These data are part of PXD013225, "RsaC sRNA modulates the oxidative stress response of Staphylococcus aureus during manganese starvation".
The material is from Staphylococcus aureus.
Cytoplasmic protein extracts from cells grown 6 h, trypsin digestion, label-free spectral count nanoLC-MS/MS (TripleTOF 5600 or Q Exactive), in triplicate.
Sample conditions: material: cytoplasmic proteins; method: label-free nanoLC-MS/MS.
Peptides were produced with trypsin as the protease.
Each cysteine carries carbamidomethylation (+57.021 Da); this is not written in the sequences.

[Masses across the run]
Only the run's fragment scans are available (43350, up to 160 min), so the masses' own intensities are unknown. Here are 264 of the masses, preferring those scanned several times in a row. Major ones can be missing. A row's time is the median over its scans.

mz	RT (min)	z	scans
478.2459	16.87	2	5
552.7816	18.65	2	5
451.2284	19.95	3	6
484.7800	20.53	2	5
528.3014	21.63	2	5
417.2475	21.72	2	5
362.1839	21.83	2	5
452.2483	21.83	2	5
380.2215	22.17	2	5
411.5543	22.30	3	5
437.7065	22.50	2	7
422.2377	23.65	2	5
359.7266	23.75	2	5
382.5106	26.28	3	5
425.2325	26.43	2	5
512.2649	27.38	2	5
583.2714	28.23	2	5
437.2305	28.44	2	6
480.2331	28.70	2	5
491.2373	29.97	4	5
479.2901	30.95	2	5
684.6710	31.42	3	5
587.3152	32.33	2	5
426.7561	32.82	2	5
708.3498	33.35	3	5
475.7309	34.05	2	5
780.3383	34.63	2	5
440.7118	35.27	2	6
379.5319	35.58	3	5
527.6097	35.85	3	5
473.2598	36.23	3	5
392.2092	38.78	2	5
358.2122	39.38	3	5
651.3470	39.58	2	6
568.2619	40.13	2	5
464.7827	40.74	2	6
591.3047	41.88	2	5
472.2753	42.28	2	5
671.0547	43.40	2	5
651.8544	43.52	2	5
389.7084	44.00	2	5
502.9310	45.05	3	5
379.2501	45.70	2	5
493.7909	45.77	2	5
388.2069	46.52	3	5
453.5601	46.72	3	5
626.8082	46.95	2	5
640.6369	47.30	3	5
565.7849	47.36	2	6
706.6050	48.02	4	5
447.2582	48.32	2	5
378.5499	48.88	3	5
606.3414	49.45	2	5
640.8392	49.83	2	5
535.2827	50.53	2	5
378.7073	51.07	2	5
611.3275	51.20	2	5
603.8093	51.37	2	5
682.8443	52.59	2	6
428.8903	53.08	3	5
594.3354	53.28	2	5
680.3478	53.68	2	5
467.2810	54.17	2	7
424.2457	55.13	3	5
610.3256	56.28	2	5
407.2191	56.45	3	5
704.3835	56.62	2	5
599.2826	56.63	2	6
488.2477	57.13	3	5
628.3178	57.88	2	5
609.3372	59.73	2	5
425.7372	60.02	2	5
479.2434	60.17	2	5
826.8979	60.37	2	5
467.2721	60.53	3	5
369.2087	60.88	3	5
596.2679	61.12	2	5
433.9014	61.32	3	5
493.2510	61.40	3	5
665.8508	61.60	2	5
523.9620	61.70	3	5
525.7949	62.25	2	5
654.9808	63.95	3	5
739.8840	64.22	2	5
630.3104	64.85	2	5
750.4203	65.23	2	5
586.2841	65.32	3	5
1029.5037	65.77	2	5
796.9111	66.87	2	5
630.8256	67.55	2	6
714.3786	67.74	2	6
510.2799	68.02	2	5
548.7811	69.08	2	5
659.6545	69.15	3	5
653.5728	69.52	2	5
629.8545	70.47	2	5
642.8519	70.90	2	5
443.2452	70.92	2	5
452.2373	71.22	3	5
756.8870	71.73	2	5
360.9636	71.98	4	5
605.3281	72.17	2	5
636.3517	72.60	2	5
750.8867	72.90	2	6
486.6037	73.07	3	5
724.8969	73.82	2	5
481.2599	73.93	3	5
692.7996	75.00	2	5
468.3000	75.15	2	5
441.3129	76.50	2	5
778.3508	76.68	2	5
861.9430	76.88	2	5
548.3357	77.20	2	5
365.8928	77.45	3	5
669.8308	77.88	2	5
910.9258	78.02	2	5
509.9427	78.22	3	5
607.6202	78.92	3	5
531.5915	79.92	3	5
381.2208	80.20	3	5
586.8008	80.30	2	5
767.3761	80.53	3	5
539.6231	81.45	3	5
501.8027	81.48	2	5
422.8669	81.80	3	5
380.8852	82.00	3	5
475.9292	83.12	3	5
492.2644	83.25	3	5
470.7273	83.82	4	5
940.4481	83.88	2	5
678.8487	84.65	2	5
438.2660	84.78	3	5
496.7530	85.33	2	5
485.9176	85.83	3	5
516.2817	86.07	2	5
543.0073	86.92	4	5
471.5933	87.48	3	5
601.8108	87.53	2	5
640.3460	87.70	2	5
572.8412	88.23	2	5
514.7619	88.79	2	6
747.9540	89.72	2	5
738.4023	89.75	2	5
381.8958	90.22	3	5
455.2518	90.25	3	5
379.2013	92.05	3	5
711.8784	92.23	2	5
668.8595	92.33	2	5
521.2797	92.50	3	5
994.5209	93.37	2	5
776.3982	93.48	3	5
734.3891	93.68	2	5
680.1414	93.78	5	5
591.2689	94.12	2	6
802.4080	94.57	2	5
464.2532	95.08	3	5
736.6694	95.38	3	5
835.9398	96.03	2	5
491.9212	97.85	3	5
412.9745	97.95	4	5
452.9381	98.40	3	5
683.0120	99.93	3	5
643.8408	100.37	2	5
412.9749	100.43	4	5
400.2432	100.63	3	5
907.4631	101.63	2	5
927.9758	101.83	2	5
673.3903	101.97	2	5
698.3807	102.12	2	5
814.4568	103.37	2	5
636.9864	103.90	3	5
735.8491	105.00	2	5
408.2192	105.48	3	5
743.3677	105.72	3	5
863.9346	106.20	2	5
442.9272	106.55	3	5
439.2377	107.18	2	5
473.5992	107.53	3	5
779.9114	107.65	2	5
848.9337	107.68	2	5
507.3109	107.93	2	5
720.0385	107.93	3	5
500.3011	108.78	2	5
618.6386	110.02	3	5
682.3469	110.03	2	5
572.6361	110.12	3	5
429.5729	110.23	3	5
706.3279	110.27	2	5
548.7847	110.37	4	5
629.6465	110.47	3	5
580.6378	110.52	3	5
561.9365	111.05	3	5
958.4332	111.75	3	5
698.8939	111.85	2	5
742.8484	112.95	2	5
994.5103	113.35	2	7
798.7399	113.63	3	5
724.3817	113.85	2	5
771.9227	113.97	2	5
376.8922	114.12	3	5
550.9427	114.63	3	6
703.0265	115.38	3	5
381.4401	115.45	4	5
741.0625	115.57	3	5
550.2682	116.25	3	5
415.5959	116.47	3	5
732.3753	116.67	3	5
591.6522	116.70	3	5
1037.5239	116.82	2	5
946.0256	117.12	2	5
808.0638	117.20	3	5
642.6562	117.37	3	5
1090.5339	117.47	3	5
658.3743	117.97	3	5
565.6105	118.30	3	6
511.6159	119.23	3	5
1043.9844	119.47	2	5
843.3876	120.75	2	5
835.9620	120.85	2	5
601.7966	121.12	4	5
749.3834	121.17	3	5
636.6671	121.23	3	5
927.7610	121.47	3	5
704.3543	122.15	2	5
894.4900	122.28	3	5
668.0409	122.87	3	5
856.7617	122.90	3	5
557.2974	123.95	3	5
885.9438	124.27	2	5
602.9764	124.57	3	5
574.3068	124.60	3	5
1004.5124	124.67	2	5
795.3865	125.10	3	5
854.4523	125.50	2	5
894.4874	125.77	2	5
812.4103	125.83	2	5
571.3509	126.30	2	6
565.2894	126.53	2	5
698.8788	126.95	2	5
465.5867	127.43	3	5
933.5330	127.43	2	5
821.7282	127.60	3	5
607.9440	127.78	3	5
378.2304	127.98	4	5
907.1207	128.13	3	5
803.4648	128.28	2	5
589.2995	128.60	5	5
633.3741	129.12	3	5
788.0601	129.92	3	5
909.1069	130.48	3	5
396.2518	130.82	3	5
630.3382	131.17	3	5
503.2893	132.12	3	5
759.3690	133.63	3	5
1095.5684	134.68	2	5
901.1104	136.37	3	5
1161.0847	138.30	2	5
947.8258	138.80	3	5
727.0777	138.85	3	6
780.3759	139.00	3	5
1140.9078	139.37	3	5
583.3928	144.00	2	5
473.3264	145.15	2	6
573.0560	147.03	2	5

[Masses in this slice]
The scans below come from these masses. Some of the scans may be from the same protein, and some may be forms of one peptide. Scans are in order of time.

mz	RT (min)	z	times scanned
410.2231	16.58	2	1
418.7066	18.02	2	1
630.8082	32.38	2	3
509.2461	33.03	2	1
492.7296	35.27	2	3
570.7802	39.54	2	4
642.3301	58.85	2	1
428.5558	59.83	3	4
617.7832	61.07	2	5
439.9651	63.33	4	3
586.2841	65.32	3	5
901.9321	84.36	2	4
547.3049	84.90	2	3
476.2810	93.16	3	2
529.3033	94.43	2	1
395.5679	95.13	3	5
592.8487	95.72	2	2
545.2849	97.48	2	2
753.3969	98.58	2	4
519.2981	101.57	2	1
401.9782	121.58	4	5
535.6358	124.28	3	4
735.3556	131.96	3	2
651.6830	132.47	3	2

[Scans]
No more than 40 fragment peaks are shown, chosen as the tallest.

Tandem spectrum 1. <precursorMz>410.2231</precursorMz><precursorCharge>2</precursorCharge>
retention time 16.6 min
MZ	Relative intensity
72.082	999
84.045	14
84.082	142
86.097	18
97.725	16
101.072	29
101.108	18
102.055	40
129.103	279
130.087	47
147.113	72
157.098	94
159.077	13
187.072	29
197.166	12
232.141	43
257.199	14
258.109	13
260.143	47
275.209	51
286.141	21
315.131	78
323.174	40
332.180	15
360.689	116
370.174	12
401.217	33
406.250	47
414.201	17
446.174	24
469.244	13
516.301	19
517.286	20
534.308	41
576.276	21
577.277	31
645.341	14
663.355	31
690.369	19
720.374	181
Assigned peaks:
147.113: y1
275.209: y2
406.250: y3
534.308: y4
663.355: y5
332.180: y5++
720.374: y6
360.689: y6++
157.098: b2
286.141: b3
414.201: b4
130.087: y1-NH3
257.199: y2-H2O
516.301: y4-H2O
517.286: y4-NH3
645.341: y5-H2O
323.174: y5-H2O++
129.103: a2
401.217: p-H2O++
159.077: int(GE-CO)
187.072: int(GE)
258.109: int(EQ)
260.143: int(MK)
315.131: int(GEQ)
446.174: int(GEQM)
72.082: immonium V
84.045: immonium E-H2O
84.082: immonium K-NH3
101.072: immonium Q
101.108: immonium K
102.055: immonium E
First choice: VGEQMKK, 99%
Source protein: Ribosome-binding factor A (rbfA, P65966)

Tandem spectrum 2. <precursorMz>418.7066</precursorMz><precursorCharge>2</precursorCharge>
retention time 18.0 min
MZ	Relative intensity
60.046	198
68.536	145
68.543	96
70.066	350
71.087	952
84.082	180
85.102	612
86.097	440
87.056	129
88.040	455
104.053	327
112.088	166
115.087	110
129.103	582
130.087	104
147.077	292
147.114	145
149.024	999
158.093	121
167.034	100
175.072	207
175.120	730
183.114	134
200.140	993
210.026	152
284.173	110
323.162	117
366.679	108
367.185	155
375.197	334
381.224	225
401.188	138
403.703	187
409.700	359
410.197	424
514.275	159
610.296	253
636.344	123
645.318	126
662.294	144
Assigned peaks:
175.120: y1
375.197: y3
175.072: b2
662.294: b6
158.093: y1-NH3
514.275: y4-NH3
645.318: y5-NH3
323.162: y5-NH3++
366.679: y6-NH3++
60.046: a1
147.077: a2
409.700: p-H2O++
410.197: p-NH3++
104.053: immonium M
112.088: immonium R-NH3
First choice: SSMRAER, 85%
Source protein: Ribosome-binding factor A (rbfA, P65966)

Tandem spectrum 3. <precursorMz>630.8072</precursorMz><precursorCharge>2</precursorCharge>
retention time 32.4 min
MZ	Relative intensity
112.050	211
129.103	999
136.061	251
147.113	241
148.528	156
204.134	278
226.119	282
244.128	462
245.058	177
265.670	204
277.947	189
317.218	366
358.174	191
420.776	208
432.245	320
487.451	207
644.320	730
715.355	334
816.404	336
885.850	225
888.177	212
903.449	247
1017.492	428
Assigned peaks:
147.113: y1
204.134: y2
317.218: y3
432.245: y4
644.320: y6
715.355: y7
816.404: y8
903.449: y9
1017.492: y10
244.128: b2
358.174: b3
129.103: y1-H2O
226.119: b2-H2O
First choice: DKNSTAPDDIGK, 99%
Source protein: a variant or close relative of Uncharacterized leukocidin-like protein 2 (SA1813, Q99SN7)

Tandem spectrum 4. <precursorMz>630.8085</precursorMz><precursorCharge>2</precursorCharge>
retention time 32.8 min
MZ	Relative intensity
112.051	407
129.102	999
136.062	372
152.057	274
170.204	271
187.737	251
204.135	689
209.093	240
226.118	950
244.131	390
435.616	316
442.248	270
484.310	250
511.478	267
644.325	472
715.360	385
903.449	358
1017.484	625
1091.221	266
Same precursor as scan 3 and at about the same time. The peaks in common include scan 3's b2, y2, y6, y7, y9 and y10.
Assigned peaks:
204.135: y2
644.325: y6
715.360: y7
903.449: y9
1017.484: y10
244.131: b2
129.102: y1-H2O
226.118: b2-H2O
First choice: DKNSTAPDDIGK, 90%
Source protein: a variant or close relative of Uncharacterized leukocidin-like protein 2 (SA1813, Q99SN7)

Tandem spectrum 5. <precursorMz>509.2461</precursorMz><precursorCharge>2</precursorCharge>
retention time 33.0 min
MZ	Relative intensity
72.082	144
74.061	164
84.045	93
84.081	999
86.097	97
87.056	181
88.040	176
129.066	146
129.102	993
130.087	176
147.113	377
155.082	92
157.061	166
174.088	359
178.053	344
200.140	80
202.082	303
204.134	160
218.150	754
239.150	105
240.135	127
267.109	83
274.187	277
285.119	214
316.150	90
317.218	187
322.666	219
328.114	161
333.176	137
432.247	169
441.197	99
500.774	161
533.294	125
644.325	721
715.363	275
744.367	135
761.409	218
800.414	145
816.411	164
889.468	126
Compared with scan 3, this peptide measures about 243.12 Da lighter. Recurring here: that scan's y1, y2, y3, y4, y6, y7 and y8.
Assigned peaks:
147.113: y1
204.134: y2
317.218: y3
432.247: y4
644.325: y6
322.666: y6++
715.363: y7
816.411: y8
202.082: b2
129.102: y1-H2O
130.087: y1-NH3
285.119: b3-H2O
87.056: a1
174.088: a2
328.114: int(PDD)
441.197: int(PDDI)
74.061: immonium T
84.081: immonium K-NH3
86.097: immonium L/I
88.040: immonium D
First choice: NSTAPDDIGK, 99%
Source protein: a variant or close relative of Uncharacterized leukocidin-like protein 2 (SA1813, Q99SN7)
Looks chimeric with: KQEVTVDAK [z=2] - y2 218.150, y3 333.176, y5 533.294, y7 761.409, b7 800.414, y8 889.468

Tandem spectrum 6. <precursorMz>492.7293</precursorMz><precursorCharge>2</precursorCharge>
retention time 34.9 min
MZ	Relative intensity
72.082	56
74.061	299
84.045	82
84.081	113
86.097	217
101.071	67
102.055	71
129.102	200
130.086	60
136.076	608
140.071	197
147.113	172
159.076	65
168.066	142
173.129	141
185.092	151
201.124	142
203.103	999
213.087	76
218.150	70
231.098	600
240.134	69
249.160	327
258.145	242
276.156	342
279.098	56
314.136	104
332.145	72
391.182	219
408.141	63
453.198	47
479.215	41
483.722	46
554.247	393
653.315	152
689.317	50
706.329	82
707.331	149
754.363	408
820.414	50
Assigned peaks:
147.113: y1
276.156: y2
391.182: y3
554.247: y4
653.315: y5
754.363: y6
231.098: b2
332.145: b3
129.102: y1-H2O
130.086: y1-NH3
258.145: y2-H2O
213.087: b2-H2O
314.136: b3-H2O
74.061: a1
203.103: a2
483.722: p-H2O++
173.129: int(TV-CO)
201.124: int(TV)
279.098: int(YD)
408.141: int(YDE)
479.215: int(TVYD)
72.082: immonium V
84.045: immonium E-H2O
84.081: immonium K-NH3
102.055: immonium E
136.076: immonium Y
First choice: TETVYDEK, 99%
Source protein: Uncharacterized leukocidin-like protein 2 (SA1813, Q99SN7) (or a close relative)

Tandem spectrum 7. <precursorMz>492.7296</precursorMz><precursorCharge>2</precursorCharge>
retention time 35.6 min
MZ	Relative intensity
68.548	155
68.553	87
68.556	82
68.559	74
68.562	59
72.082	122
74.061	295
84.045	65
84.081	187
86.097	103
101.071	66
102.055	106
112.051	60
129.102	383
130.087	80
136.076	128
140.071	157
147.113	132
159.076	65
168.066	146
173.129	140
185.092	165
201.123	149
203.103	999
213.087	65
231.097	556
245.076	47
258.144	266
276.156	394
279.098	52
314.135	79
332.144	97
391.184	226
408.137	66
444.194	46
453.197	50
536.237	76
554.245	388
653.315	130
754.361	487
Same precursor as scan 6. Shared peaks include scan 6's b2, b3, y1, y2, y3, y4, y5 and y6.
Assigned peaks:
147.113: y1
276.156: y2
391.184: y3
554.245: y4
653.315: y5
754.361: y6
231.097: b2
332.144: b3
129.102: y1-H2O
130.087: y1-NH3
258.144: y2-H2O
536.237: y4-H2O
213.087: b2-H2O
314.135: b3-H2O
74.061: a1
203.103: a2
173.129: int(TV-CO)
201.123: int(TV)
245.076: int(DE)
279.098: int(YD)
408.137: int(YDE)
72.082: immonium V
84.045: immonium E-H2O
84.081: immonium K-NH3
102.055: immonium E
136.076: immonium Y
First choice: TETVYDEK, 99%
Source protein: Uncharacterized leukocidin-like protein 2 (SA1813, Q99SN7) (or a close relative)

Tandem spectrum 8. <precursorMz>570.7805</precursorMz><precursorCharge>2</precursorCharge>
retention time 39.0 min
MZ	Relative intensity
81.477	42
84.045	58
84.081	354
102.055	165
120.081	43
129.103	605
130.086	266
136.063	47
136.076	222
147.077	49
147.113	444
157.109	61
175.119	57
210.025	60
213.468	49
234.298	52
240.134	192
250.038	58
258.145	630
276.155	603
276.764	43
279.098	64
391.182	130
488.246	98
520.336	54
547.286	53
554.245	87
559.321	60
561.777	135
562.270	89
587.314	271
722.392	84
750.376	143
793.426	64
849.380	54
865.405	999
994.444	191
Compared with scan 7, the neutral mass is about 156.10 Da heavier. Recurring here: scan 7's y1, y2, y3 and y4. Shifted by that mass: scan 7's b3 to 488.246 (b4 here).
Assigned peaks:
147.113: y1
276.155: y2
391.182: y3
554.245: y4
488.246: b4
587.314: b5
750.376: b6
865.405: b7
994.444: b8
129.103: y1-H2O
130.086: y1-NH3
258.145: y2-H2O
559.321: a5
561.777: p-H2O++
562.270: p-NH3++
279.098: int(YD)
84.045: immonium E-H2O
84.081: immonium K-NH3
102.055: immonium E
136.076: immonium Y
First choice: RTETVYDEK, 99%
Source protein: Uncharacterized leukocidin-like protein 2 (SA1813, Q99SN7) (or a close relative)

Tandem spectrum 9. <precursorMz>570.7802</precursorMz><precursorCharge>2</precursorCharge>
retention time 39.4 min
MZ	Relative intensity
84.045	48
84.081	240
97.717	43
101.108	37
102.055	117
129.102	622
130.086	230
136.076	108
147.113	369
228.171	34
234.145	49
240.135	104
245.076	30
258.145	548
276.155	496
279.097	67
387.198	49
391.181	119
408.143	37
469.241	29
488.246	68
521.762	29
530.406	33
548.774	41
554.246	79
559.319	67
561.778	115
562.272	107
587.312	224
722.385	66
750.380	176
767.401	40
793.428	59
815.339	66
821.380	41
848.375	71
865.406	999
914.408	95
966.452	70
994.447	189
Same precursor as scan 8 and at about the same time. Shared peaks include scan 8's b5, b6, b7, b8, y1, y2, y3 and y4.
Assigned peaks:
147.113: y1
276.155: y2
391.181: y3
554.246: y4
387.198: b3
488.246: b4
587.312: b5
750.380: b6
865.406: b7
994.447: b8
129.102: y1-H2O
130.086: y1-NH3
258.145: y2-H2O
848.375: b7-NH3
559.319: a5
722.385: a6
966.452: a8
561.778: p-H2O++
562.272: p-NH3++
245.076: int(DE)
279.097: int(YD)
408.143: int(YDE)
84.045: immonium E-H2O
84.081: immonium K-NH3
101.108: immonium K
102.055: immonium E
136.076: immonium Y
First choice: RTETVYDEK, 99%
Source protein: Uncharacterized leukocidin-like protein 2 (SA1813, Q99SN7) (or a close relative)

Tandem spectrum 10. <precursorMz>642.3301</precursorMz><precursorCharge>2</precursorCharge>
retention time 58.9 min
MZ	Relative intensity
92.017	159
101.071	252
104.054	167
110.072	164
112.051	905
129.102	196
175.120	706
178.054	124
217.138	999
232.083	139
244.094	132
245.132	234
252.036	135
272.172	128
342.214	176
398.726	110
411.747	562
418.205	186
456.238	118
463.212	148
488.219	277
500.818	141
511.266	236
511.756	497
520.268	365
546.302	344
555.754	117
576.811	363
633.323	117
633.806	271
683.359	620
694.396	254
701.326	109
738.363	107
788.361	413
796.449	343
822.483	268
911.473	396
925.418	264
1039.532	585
Assigned peaks:
175.120: y1
418.205: y3
546.302: y4
683.359: y5
796.449: y6
398.726: y6++
911.473: y7
456.238: y7++
1039.532: y8
520.268: y8++
576.811: y9++
245.132: b2
488.219: b4
738.363: b6
511.266: y8-H2O++
511.756: y8-NH3++
217.138: a2
633.323: p-H2O++
244.094: int(QD)
101.071: immonium Q
104.054: immonium M
110.072: immonium H
First choice: MIQDLHKQDR, 99%
Source protein: Ribosome-binding factor A (rbfA, P65966)

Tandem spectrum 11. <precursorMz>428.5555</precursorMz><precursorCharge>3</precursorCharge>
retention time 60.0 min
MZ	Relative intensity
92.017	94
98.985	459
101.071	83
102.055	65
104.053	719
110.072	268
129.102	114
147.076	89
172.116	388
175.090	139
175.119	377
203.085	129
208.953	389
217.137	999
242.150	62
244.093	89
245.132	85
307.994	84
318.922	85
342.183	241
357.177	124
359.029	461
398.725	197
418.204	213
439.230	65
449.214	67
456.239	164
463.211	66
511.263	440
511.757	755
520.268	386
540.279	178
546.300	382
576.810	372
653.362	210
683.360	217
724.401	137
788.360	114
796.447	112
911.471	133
The same neutral mass as scan 10, at another charge. Recurring here: scan 10's y4, y5, y6, y6++, y7, y7++, y8++ and y9++.
Assigned peaks:
175.119: y1
418.204: y3
546.300: y4
683.360: y5
342.183: y5++
796.447: y6
398.725: y6++
911.471: y7
456.239: y7++
520.268: y8++
576.810: y9++
245.132: b2
511.263: y8-H2O++
511.757: y8-NH3++
217.137: a2
242.150: int(IQ)
244.093: int(QD)
357.177: int(IQD)
101.071: immonium Q
104.053: immonium M
110.072: immonium H
First choice: MIQDLHKQDR, 99%
Source protein: Ribosome-binding factor A (rbfA, P65966)

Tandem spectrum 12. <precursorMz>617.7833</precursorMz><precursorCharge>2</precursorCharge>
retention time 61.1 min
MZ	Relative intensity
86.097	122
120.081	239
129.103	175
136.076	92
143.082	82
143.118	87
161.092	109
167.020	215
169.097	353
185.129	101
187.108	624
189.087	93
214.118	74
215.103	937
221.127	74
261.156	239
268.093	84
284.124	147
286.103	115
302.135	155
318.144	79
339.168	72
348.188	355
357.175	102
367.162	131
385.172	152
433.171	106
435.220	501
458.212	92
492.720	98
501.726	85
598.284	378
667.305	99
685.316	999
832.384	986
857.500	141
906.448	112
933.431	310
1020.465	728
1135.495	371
Assigned peaks:
261.156: y3
348.188: y4
435.220: y5
598.284: y6
685.316: y7
832.384: y8
933.431: y9
1020.465: y10
1135.495: y11
215.103: b2
302.135: b3
129.103: y1-H2O
667.305: y7-H2O
458.212: y9-H2O++
501.726: y10-H2O++
284.124: b3-H2O
385.172: b4-H2O
187.108: a2
161.092: int(ST-CO)
189.087: int(ST)
120.081: immonium F
136.076: immonium Y
First choice: VDSTFSYSSGGK, 99%
Source protein: Uncharacterized leukocidin-like protein 2 (SA1813, Q99SN7) (or a close relative)

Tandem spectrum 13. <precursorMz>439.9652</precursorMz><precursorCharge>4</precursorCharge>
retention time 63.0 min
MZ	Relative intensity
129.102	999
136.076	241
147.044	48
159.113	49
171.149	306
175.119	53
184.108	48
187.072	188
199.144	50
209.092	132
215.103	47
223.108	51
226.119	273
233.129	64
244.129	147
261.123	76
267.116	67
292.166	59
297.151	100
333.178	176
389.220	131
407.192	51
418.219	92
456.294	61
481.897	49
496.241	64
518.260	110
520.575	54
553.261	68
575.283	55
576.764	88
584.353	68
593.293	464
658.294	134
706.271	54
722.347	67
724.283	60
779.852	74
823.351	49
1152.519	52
Assigned peaks:
333.178: y3
496.241: y4
593.293: y5
297.151: y5++
418.219: y7++
1152.519: y10
576.764: y10++
658.294: y11++
722.347: y12++
481.897: y12+++
779.852: y13++
553.261: y14+++
199.144: b2
518.260: b13+++
187.072: y2-H2O
575.283: y5-H2O
171.149: a2
215.103: int(VD)
233.129: int(PY-CO)
244.129: int(DK)
261.123: int(PY)
292.166: int(KY)
389.220: int(KPY)
407.192: int(DKY)
136.076: immonium Y
First choice: VVDKYSDDNKPYKEG, 99%
Source protein: Uncharacterized leukocidin-like protein 2 (SA1813, Q99SN7) (or a close relative)

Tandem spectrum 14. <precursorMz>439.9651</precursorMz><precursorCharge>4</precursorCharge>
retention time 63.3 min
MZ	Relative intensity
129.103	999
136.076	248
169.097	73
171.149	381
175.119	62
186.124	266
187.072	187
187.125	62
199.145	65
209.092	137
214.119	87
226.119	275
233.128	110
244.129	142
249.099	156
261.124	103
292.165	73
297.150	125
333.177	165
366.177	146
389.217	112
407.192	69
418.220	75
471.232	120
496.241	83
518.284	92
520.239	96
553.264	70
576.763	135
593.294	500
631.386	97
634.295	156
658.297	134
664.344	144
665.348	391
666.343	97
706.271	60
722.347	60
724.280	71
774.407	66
The same precursor as scan 13 and at about the same time. Recurring here: that scan's y4, y5, y5++, y7++, y10++, y11++, y12++ and y14+++.
Assigned peaks:
333.177: y3
496.241: y4
593.294: y5
297.150: y5++
418.220: y7++
576.763: y10++
658.297: y11++
722.347: y12++
520.239: y13+++
553.264: y14+++
199.145: b2
187.072: y2-H2O
171.149: a2
389.217: int(KPY)
407.192: int(DKY)
136.076: immonium Y
First choice: VVDKYSDDNKPYKEG, 99%
Source protein: Uncharacterized leukocidin-like protein 2 (SA1813, Q99SN7) (or a close relative)

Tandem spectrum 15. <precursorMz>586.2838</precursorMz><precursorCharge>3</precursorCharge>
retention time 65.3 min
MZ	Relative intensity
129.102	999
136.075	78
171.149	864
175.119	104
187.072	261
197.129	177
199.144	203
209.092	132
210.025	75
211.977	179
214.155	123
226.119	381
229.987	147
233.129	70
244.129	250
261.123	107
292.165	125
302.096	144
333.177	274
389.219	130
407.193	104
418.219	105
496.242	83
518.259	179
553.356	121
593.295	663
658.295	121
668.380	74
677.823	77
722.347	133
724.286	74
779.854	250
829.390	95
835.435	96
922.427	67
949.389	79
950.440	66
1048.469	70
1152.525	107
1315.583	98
The same neutral mass as scan 14, at another charge, but 2 min later. Recurring here: scan 14's b2, y3, y4, y5, y7++, y11++ and y12++.
Assigned peaks:
333.177: y3
496.242: y4
593.295: y5
835.435: y7
418.219: y7++
1152.525: y10
1315.583: y11
658.295: y11++
722.347: y12++
779.854: y13++
829.390: y14++
199.144: b2
922.427: b8
187.072: y2-H2O
1048.469: y9-NH3
171.149: a2
233.129: int(PY-CO)
244.129: int(DK)
261.123: int(PY)
292.165: int(KY)
389.219: int(KPY)
407.193: int(DKY)
518.259: int(PYKE)
136.075: immonium Y
First choice: VVDKYSDDNKPYKEG, 99%
Source protein: Uncharacterized leukocidin-like protein 2 (SA1813, Q99SN7) (or a close relative)

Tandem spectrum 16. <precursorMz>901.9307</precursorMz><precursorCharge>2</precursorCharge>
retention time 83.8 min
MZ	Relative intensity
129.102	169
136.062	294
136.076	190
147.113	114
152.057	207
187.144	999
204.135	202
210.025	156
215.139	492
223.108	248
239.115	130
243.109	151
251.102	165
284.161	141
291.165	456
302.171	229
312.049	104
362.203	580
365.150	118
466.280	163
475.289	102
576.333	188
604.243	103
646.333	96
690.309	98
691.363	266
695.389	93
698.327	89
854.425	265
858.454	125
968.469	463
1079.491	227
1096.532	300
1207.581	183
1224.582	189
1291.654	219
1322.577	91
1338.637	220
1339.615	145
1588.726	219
Assigned peaks:
147.113: y1
204.135: y2
291.165: y3
362.203: y4
475.289: y5
576.333: y6
691.363: y7
854.425: y8
968.469: y9
1096.532: y10
1224.582: y11
1338.637: y12
1588.726: y14
215.139: b2
302.171: b3
129.102: y1-H2O
1079.491: y10-NH3
284.161: b3-H2O
690.309: b6-NH3
187.144: a2
223.108: int(SY-CO)
243.109: int(NQ)
251.102: int(SY)
136.076: immonium Y
First choice: TISYNQQNYDTIASGK, 99%
Source protein: Uncharacterized leukocidin-like protein 2 (SA1813, Q99SN7) (or a close relative)

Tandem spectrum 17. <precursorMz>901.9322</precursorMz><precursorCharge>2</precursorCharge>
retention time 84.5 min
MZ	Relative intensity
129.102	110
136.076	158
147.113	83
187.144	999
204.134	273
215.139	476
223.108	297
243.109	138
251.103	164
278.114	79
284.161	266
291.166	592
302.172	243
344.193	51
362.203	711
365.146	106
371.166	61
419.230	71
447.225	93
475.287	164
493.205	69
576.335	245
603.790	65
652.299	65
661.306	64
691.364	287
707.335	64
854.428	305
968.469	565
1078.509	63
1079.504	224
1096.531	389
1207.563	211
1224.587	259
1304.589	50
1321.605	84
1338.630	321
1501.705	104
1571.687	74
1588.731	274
Same precursor as scan 16. Recurring here: scan 16's y6, y7, y8, y9, y10, y11, y12 and y14.
Assigned peaks:
147.113: y1
204.134: y2
291.166: y3
362.203: y4
475.287: y5
576.335: y6
691.364: y7
854.428: y8
968.469: y9
1096.531: y10
1224.587: y11
1338.630: y12
1501.705: y13
1588.731: y14
215.139: b2
302.172: b3
707.335: b6
129.102: y1-H2O
344.193: y4-H2O
1078.509: y10-H2O
1079.504: y10-NH3
1207.563: y11-NH3
603.790: y11-H2O++
1321.605: y12-NH3
661.306: y12-NH3++
1571.687: y14-NH3
284.161: b3-H2O
447.225: b4-H2O
187.144: a2
223.108: int(SY-CO)
243.109: int(NQ)
251.103: int(SY)
278.114: int(YN)
365.146: int(SYN)
371.166: int(NQQ)
493.205: int(SYNQ)
136.076: immonium Y
First choice: TISYNQQNYDTIASGK, 99%
Source protein: Uncharacterized leukocidin-like protein 2 (SA1813, Q99SN7) (or a close relative)

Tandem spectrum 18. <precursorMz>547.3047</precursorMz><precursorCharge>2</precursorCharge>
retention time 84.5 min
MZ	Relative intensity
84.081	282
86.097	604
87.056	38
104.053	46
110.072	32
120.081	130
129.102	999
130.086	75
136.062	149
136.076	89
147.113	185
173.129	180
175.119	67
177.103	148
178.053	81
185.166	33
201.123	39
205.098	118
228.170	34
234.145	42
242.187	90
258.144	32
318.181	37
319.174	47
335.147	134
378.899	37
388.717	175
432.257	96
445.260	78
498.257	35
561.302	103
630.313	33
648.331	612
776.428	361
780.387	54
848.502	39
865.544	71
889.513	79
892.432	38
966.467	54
Assigned peaks:
175.119: y1
319.174: y3
432.257: y4
561.302: y5
648.331: y6
776.428: y7
388.717: y7++
889.513: y8
445.260: y8++
205.098: b2
318.181: b3
177.103: a2
242.187: int(IK)
258.144: int(LGS)
84.081: immonium K-NH3
86.097: immonium L/I
120.081: immonium F
First choice: GFIKSELGSR, 99%
Source protein: Ribosome-binding factor A (rbfA, P65966)

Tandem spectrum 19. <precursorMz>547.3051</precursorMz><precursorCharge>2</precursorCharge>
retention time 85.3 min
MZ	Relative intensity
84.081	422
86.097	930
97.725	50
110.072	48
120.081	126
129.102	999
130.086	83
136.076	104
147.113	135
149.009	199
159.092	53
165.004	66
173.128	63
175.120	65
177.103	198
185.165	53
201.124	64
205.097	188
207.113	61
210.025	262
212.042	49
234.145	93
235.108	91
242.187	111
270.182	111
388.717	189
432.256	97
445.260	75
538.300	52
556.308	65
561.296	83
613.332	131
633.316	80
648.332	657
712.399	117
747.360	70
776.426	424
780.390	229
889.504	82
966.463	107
The same precursor as scan 18. The peaks in common include that scan's y1, y4, y5, y6, y7, y7++, y8 and y8++.
Assigned peaks:
175.120: y1
432.256: y4
561.296: y5
648.332: y6
776.426: y7
388.717: y7++
889.504: y8
445.260: y8++
205.097: b2
177.103: a2
538.300: p-H2O++
242.187: int(IK)
84.081: immonium K-NH3
86.097: immonium L/I
120.081: immonium F
First choice: GFIKSELGSR, 99%
Source protein: Ribosome-binding factor A (rbfA, P65966)
Looks chimeric with: GVLLVGPPGTGK [z=2] - y1 147.113, b3 270.182, y6 556.308, y7 613.332, y8 712.399

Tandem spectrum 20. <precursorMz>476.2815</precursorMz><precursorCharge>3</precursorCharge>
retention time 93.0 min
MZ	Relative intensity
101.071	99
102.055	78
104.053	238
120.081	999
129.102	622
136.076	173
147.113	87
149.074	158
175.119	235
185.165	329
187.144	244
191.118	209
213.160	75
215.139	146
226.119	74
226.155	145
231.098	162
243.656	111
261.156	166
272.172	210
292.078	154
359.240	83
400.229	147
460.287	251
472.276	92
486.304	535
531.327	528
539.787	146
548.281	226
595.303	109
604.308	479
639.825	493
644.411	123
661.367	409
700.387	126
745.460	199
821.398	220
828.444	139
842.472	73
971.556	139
Assigned peaks:
147.113: y1
261.156: y2
486.304: y4
243.656: y4++
842.472: y7
472.276: b4
700.387: b6
828.444: b7
129.102: y1-H2O
101.071: immonium Q
102.055: immonium E
First choice: KTEILDQLPKNK, 90%
Source protein: Uncharacterized leukocidin-like protein 2 (SA1813, Q99SN7) (or a close relative)

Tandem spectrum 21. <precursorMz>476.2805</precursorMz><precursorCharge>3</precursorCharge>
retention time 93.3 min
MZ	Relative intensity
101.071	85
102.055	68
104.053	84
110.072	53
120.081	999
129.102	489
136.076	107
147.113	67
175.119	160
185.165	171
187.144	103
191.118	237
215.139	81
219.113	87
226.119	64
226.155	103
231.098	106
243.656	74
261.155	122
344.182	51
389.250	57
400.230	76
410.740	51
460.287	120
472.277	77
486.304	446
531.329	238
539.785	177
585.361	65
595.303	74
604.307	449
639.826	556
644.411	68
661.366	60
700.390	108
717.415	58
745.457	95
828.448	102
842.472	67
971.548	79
The same precursor as scan 20 and at about the same time. Recurring here: that scan's b4, b6, b7, y1, y2, y4, y4++ and y7.
Assigned peaks:
147.113: y1
261.155: y2
389.250: y3
486.304: y4
243.656: y4++
842.472: y7
472.277: b4
585.361: b5
700.390: b6
828.448: b7
129.102: y1-H2O
101.071: immonium Q
102.055: immonium E
First choice: KTEILDQLPKNK, 99%
Source protein: Uncharacterized leukocidin-like protein 2 (SA1813, Q99SN7) (or a close relative)

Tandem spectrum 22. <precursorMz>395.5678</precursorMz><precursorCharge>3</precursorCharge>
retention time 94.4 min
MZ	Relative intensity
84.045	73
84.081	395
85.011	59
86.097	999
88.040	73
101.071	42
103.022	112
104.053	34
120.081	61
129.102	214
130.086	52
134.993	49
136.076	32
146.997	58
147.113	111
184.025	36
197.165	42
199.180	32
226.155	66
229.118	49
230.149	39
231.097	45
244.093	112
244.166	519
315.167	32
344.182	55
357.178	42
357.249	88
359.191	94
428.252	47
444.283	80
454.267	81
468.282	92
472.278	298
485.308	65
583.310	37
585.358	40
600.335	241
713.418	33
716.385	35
Compared with scan 21, the neutral mass is about 242.14 Da lighter. Shared peaks include that scan's b4, b5 and y1. Moved by the same mass: that scan's y4 to 244.166 (y2 here), y7 to 600.335 (y5 here).
Assigned peaks:
147.113: y1
244.166: y2
357.249: y3
485.308: y4
600.335: y5
713.418: y6
230.149: b2
359.191: b3
472.278: b4
585.358: b5
129.102: y1-H2O
130.086: y1-NH3
226.155: y2-H2O
468.282: y4-NH3
583.310: y5-NH3
454.267: b4-H2O
444.283: a4
229.118: int(LD)
231.097: int(TE)
244.093: int(DQ)
344.182: int(TEI)
357.178: int(LDQ)
84.045: immonium E-H2O
84.081: immonium K-NH3
86.097: immonium L/I
88.040: immonium D
101.071: immonium Q
First choice: KTEILDQLPK, 99%
Source protein: Uncharacterized leukocidin-like protein 2 (SA1813, Q99SN7) (or a close relative)

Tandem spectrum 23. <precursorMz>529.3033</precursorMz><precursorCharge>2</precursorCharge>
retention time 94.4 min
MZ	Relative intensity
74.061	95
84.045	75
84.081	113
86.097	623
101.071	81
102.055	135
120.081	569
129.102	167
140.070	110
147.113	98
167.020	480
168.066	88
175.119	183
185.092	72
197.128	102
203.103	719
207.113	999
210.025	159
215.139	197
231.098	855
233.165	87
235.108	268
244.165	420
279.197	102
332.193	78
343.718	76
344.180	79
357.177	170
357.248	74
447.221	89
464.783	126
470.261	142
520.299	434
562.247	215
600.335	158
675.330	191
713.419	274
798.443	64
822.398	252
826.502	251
Assigned peaks:
147.113: y1
244.165: y2
357.248: y3
600.335: y5
713.419: y6
826.502: y7
231.098: b2
344.180: b3
129.102: y1-H2O
74.061: a1
203.103: a2
357.177: int(LDQ)
470.261: int(ILDQ)
84.045: immonium E-H2O
84.081: immonium K-NH3
86.097: immonium L/I
101.071: immonium Q
102.055: immonium E
First choice: TEILDQLPK with an M+1 precursor, 99%
Source protein: Uncharacterized leukocidin-like protein 2 (SA1813, Q99SN7) (or a close relative)

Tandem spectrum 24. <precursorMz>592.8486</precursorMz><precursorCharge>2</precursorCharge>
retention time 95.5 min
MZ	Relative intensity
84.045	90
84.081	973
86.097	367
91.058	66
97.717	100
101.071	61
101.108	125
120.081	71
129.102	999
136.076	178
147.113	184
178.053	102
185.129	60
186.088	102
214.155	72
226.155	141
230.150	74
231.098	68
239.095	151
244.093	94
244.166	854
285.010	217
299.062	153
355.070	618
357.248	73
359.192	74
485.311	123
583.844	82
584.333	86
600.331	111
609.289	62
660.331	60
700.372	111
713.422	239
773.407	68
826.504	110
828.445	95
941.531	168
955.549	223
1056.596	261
Same neutral mass as scan 22, in a different charge state. Shared peaks include that scan's b2, b3, y1, y2, y3, y4, y5 and y6.
Assigned peaks:
147.113: y1
244.166: y2
357.248: y3
485.311: y4
600.331: y5
713.422: y6
826.504: y7
955.549: y8
1056.596: y9
230.150: b2
359.192: b3
828.445: b7
941.531: b8
129.102: y1-H2O
226.155: y2-H2O
101.108: a1
583.844: p-H2O++
584.333: p-NH3++
231.098: int(TE)
244.093: int(DQ)
84.045: immonium E-H2O
84.081: immonium K-NH3
86.097: immonium L/I
101.071: immonium Q
First choice: KTEILDQLPK, 99%
Source protein: Uncharacterized leukocidin-like protein 2 (SA1813, Q99SN7) (or a close relative)

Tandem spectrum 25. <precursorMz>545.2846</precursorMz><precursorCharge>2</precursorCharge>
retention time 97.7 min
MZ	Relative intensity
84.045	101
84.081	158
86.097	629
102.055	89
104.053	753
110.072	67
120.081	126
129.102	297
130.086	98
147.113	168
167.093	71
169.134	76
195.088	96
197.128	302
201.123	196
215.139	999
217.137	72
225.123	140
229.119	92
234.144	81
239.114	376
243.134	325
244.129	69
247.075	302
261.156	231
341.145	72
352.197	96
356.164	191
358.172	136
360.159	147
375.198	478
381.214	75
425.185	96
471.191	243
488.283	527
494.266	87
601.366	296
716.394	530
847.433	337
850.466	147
Assigned peaks:
147.113: y1
261.156: y2
375.198: y3
488.283: y4
601.366: y5
716.394: y6
847.433: y7
243.134: b2
129.102: y1-H2O
130.086: y1-NH3
244.129: y2-NH3
358.172: y3-NH3
225.123: b2-H2O
356.164: b3-H2O
471.191: b4-H2O
102.055: a1
215.139: a2
201.123: int(DI-CO)
229.119: int(DI)
247.075: int(MD)
360.159: int(LMD)
84.045: immonium E-H2O
84.081: immonium K-NH3
86.097: immonium L/I
104.053: immonium M
First choice: ELMDIINNK, 99%
Source protein: Ribosome-binding factor A (rbfA, P65966)

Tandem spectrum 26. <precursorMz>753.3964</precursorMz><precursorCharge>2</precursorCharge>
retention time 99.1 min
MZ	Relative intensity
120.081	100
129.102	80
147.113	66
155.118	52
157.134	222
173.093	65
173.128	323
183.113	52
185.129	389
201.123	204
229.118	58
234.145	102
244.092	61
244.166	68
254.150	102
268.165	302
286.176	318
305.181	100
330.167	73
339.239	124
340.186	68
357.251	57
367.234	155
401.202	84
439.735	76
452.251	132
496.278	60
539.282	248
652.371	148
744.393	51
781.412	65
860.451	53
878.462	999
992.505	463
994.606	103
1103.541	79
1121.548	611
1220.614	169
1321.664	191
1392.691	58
Assigned peaks:
147.113: y1
234.145: y2
305.181: y3
452.251: y4
539.282: y5
652.371: y6
781.412: y7
878.462: y8
439.735: y8++
992.505: y9
1121.548: y10
1220.614: y11
1321.664: y12
1392.691: y13
185.129: b2
286.176: b3
129.102: y1-H2O
860.451: y8-H2O
1103.541: y10-H2O
268.165: b3-H2O
367.234: b4-H2O
496.278: b5-H2O
157.134: a2
744.393: p-H2O++
173.093: int(AT)
173.128: int(TV-CO)
183.113: int(TV-H2O)
201.123: int(TV)
229.118: int(VE)
244.092: int(EN)
330.167: int(TVE)
340.186: int(PEL)
401.202: int(ATVE)
120.081: immonium F
First choice: IATVENPELSFASK, 99%
Source protein: Uncharacterized leukocidin-like protein 2 (SA1813, Q99SN7) (or a close relative)

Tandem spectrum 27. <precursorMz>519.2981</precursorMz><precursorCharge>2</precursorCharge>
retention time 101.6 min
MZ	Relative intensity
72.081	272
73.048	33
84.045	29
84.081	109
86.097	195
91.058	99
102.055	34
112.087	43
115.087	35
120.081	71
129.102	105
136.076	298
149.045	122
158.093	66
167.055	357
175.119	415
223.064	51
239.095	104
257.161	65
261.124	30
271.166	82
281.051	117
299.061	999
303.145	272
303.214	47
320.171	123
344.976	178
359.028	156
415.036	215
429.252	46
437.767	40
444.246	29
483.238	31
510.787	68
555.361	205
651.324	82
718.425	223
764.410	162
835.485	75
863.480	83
Assigned peaks:
175.119: y1
555.361: y5
718.425: y6
437.767: y7++
320.171: b2
483.238: b3
651.324: b5
764.410: b6
863.480: b7
158.093: y1-NH3
257.161: y2-NH3
429.252: y7-NH3++
303.145: b2-NH3
835.485: a7
510.787: p-NH3++
261.124: int(YP)
72.081: immonium V
86.097: immonium L/I
112.087: immonium R-NH3
136.076: immonium Y
First choice: YRYPALVR, 99%
Source protein: Uncharacterized leukocidin-like protein 2 (SA1813, Q99SN7) (or a close relative)

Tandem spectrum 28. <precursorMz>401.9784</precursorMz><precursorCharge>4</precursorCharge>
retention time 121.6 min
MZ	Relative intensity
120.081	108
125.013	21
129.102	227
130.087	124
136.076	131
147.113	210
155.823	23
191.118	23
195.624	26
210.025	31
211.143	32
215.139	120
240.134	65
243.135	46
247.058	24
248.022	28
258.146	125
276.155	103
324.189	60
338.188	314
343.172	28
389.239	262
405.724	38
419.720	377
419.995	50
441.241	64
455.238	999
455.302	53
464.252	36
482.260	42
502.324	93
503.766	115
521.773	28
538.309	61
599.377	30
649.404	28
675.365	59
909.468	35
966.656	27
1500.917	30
Assigned peaks:
147.113: y1
276.155: y2
389.239: y3
502.324: y4
599.377: y5
538.309: b5
675.365: b6
338.188: b6++
419.720: b7++
909.468: b8
455.238: b8++
503.766: b9++
129.102: y1-H2O
130.087: y1-NH3
258.146: y2-H2O
211.143: int(PI)
215.139: int(LE-CO)
243.135: int(LE)
136.076: immonium Y
First choice: NRPGIHYAPPILEK, 99%
Source protein: Uncharacterized leukocidin-like protein 2 (SA1813, Q99SN7)

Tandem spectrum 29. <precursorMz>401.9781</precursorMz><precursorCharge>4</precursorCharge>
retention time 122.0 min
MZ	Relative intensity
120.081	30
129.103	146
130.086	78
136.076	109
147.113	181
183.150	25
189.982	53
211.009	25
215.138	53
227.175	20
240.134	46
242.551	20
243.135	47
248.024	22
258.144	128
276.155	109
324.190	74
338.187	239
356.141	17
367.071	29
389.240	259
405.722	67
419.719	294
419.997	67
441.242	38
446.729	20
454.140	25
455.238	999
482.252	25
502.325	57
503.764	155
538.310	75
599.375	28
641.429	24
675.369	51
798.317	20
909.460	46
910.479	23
The same precursor as scan 28 and at about the same time. Shared peaks include scan 28's b7++, b8++, b9++, y1, y2, y3, y4 and y5.
Assigned peaks:
147.113: y1
276.155: y2
389.240: y3
502.325: y4
599.375: y5
538.310: b5
675.369: b6
338.187: b6++
419.719: b7++
455.238: b8++
503.764: b9++
129.103: y1-H2O
130.086: y1-NH3
258.144: y2-H2O
446.729: b8-NH3++
215.138: int(LE-CO)
227.175: int(IL)
243.135: int(LE)
136.076: immonium Y
First choice: NRPGIHYAPPILEK, 99%
Source protein: Uncharacterized leukocidin-like protein 2 (SA1813, Q99SN7)

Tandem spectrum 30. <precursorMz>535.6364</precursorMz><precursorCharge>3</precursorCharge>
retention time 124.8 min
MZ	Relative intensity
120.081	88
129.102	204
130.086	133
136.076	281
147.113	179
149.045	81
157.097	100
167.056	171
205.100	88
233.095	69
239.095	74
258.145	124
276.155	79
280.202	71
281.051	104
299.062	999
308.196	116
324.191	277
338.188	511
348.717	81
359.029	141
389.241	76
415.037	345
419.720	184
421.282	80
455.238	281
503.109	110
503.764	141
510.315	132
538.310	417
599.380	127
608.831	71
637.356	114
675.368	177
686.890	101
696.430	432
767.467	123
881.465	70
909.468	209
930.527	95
The same neutral mass as scan 28, in a different charge state, but 3 min later. The peaks in common include scan 28's b7++, b8, b8++, b9++, y1, y2, y3 and y5.
Assigned peaks:
147.113: y1
276.155: y2
389.241: y3
599.380: y5
696.430: y6
348.717: y6++
767.467: y7
930.527: y8
538.310: b5
675.368: b6
338.188: b6++
419.720: b7++
909.468: b8
455.238: b8++
503.764: b9++
608.831: b11++
129.102: y1-H2O
130.086: y1-NH3
258.145: y2-H2O
510.315: a5
308.196: int(PPI)
421.282: int(PPIL)
136.076: immonium Y
First choice: NRPGIHYAPPILEK, 99%
Source protein: Uncharacterized leukocidin-like protein 2 (SA1813, Q99SN7)

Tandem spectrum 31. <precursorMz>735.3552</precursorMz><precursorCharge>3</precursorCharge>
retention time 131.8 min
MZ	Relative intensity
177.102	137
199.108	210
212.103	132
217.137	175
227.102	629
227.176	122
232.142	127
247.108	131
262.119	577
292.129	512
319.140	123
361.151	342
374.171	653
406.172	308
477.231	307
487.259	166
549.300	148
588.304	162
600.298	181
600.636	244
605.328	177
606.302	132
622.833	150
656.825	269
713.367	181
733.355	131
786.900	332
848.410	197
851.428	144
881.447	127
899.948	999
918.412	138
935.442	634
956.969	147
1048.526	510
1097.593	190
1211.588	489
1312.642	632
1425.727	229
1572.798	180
Assigned peaks:
477.231: y4
605.328: y5
848.410: y7
935.442: y8
1048.526: y9
1211.588: y10
606.302: y10++
1312.642: y11
656.825: y11++
1425.727: y12
713.367: y12++
1572.798: y13
786.900: y13++
851.428: y14++
899.948: y15++
956.969: y16++
292.129: b3
406.172: b4
588.304: y5-NH3
918.412: y8-NH3
199.108: int(PE-CO)
212.103: int(NP)
227.102: int(PE)
262.119: int(FN)
319.140: int(GFN)
374.171: int(PEF)
487.259: int(PEFL)
First choice: SGFNPEFLTYLSNEKSNEK, 65%; SGFNPEFLTYISNEKSNEK, 25%; SGFNPEFLTYISNEKTNDK, 10%
Source protein: Uncharacterized leukocidin-like protein 2 (SA1813, Q99SN7) (or a close relative)

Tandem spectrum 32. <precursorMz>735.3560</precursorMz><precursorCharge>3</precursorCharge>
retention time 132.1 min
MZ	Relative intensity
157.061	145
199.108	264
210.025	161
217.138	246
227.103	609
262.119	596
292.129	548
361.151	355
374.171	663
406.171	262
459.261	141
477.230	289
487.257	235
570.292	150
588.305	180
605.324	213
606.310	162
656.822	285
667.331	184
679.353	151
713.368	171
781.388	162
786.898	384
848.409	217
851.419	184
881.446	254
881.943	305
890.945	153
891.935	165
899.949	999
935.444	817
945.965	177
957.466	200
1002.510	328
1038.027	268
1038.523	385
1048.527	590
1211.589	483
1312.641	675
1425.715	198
Assigned peaks:
477.230: y4
605.324: y5
848.409: y7
935.444: y8
1048.527: y9
1211.589: y10
1312.641: y11
656.822: y11++
1425.715: y12
713.368: y12++
786.898: y13++
851.419: y14++
899.949: y15++
292.129: b3
406.171: b4
890.945: y15-H2O++
199.108: int(PE-CO)
227.103: int(PE)
262.119: int(FN)
374.171: int(PEF)
487.257: int(PEFL)
588.305: int(PEFLT)
First choice: SGFNPEFLTYLSNEKSNEK, 65%; SGFNPEFLTYISNEKSNEK, 25%; SGFNPEFLTYISNEKTNDK, 10%
Source protein: Uncharacterized leukocidin-like protein 2 (SA1813, Q99SN7) (or a close relative)

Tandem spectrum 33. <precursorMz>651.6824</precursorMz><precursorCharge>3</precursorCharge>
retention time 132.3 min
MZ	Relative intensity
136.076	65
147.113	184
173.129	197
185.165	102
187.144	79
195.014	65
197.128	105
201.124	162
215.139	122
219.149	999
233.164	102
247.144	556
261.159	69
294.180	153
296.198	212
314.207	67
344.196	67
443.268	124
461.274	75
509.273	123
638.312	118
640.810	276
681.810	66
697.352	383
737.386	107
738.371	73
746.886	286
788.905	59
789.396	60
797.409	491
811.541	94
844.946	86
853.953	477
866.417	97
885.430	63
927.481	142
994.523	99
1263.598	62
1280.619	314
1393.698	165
Assigned peaks:
147.113: y1
294.180: y2
509.273: y4
638.312: y5
737.386: y6
866.417: y7
994.523: y8
1280.619: y11
640.810: y11++
1393.698: y12
697.352: y12++
746.886: y13++
797.409: y14++
853.953: y15++
927.481: y16++
247.144: b2
461.274: b4
1263.598: y11-NH3
738.371: y13-NH3++
788.905: y14-NH3++
844.946: y15-H2O++
443.268: b4-H2O
219.149: a2
173.129: int(TV-CO)
187.144: int(LT-CO)
197.128: int(LT-H2O)
201.124: int(TV)
215.139: int(LT)
233.164: int(FL-CO)
261.159: int(FL)
296.198: int(LTV-H2O)
314.207: int(LTV)
First choice: VFLTVLGNDKEVENTFK, 99%
Source protein: Ribosome-binding factor A (rbfA, P65966)

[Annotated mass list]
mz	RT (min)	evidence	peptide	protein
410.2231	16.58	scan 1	VGEQMKK	rbfA
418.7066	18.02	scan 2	SSMRAER	rbfA
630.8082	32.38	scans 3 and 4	DKNSTAPDDIGK	a variant or close relative of SA1813
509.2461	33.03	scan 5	NSTAPDDIGK	a variant or close relative of SA1813
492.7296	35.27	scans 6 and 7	TETVYDEK	SA1813 (or a close relative)
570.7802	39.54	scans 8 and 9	RTETVYDEK	SA1813 (or a close relative)
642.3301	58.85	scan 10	MIQDLHKQDR	rbfA
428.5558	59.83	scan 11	MIQDLHKQDR	rbfA
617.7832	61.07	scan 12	VDSTFSYSSGGK	SA1813 (or a close relative)
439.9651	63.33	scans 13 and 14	VVDKYSDDNKPYKEG	SA1813 (or a close relative)
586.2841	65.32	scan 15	VVDKYSDDNKPYKEG	SA1813 (or a close relative)
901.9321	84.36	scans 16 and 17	TISYNQQNYDTIASGK	SA1813 (or a close relative)
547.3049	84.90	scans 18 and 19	GFIKSELGSR	rbfA
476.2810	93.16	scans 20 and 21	KTEILDQLPKNK	SA1813 (or a close relative)
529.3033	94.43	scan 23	TEILDQLPK with an M+1 precursor	SA1813 (or a close relative)
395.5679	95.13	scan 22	KTEILDQLPK	SA1813 (or a close relative)
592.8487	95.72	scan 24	KTEILDQLPK	SA1813 (or a close relative)
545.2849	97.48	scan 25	ELMDIINNK	rbfA
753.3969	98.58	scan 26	IATVENPELSFASK	SA1813 (or a close relative)
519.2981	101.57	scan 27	YRYPALVR	SA1813 (or a close relative)
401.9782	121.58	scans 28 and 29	NRPGIHYAPPILEK	SA1813
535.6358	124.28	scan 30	NRPGIHYAPPILEK	SA1813
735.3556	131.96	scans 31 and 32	SGFNPEFLTYLSNEKSNEK (I or L uncertain)	SA1813 (or a close relative)
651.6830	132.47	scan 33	VFLTVLGNDKEVENTFK	rbfA

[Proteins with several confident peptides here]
- Scans 1, 2, 10, 11, 18, 19, 25 and 33: 6 peptides of Ribosome-binding factor A (rbfA, P65966). These scans cover residues 2-24, 49-65, 72-81 and 107-116 of its 116 residues.
- Scans 3, 4, 5, 6, 7, 8, 9, 12, 13, 14, 15, 16, 17, 20, 21, 22, 23, 24, 26, 27, 28, 29, 30, 31 and 32: 14 peptides of Uncharacterized leukocidin-like protein 2 (SA1813, Q99SN7) or of its close relatives.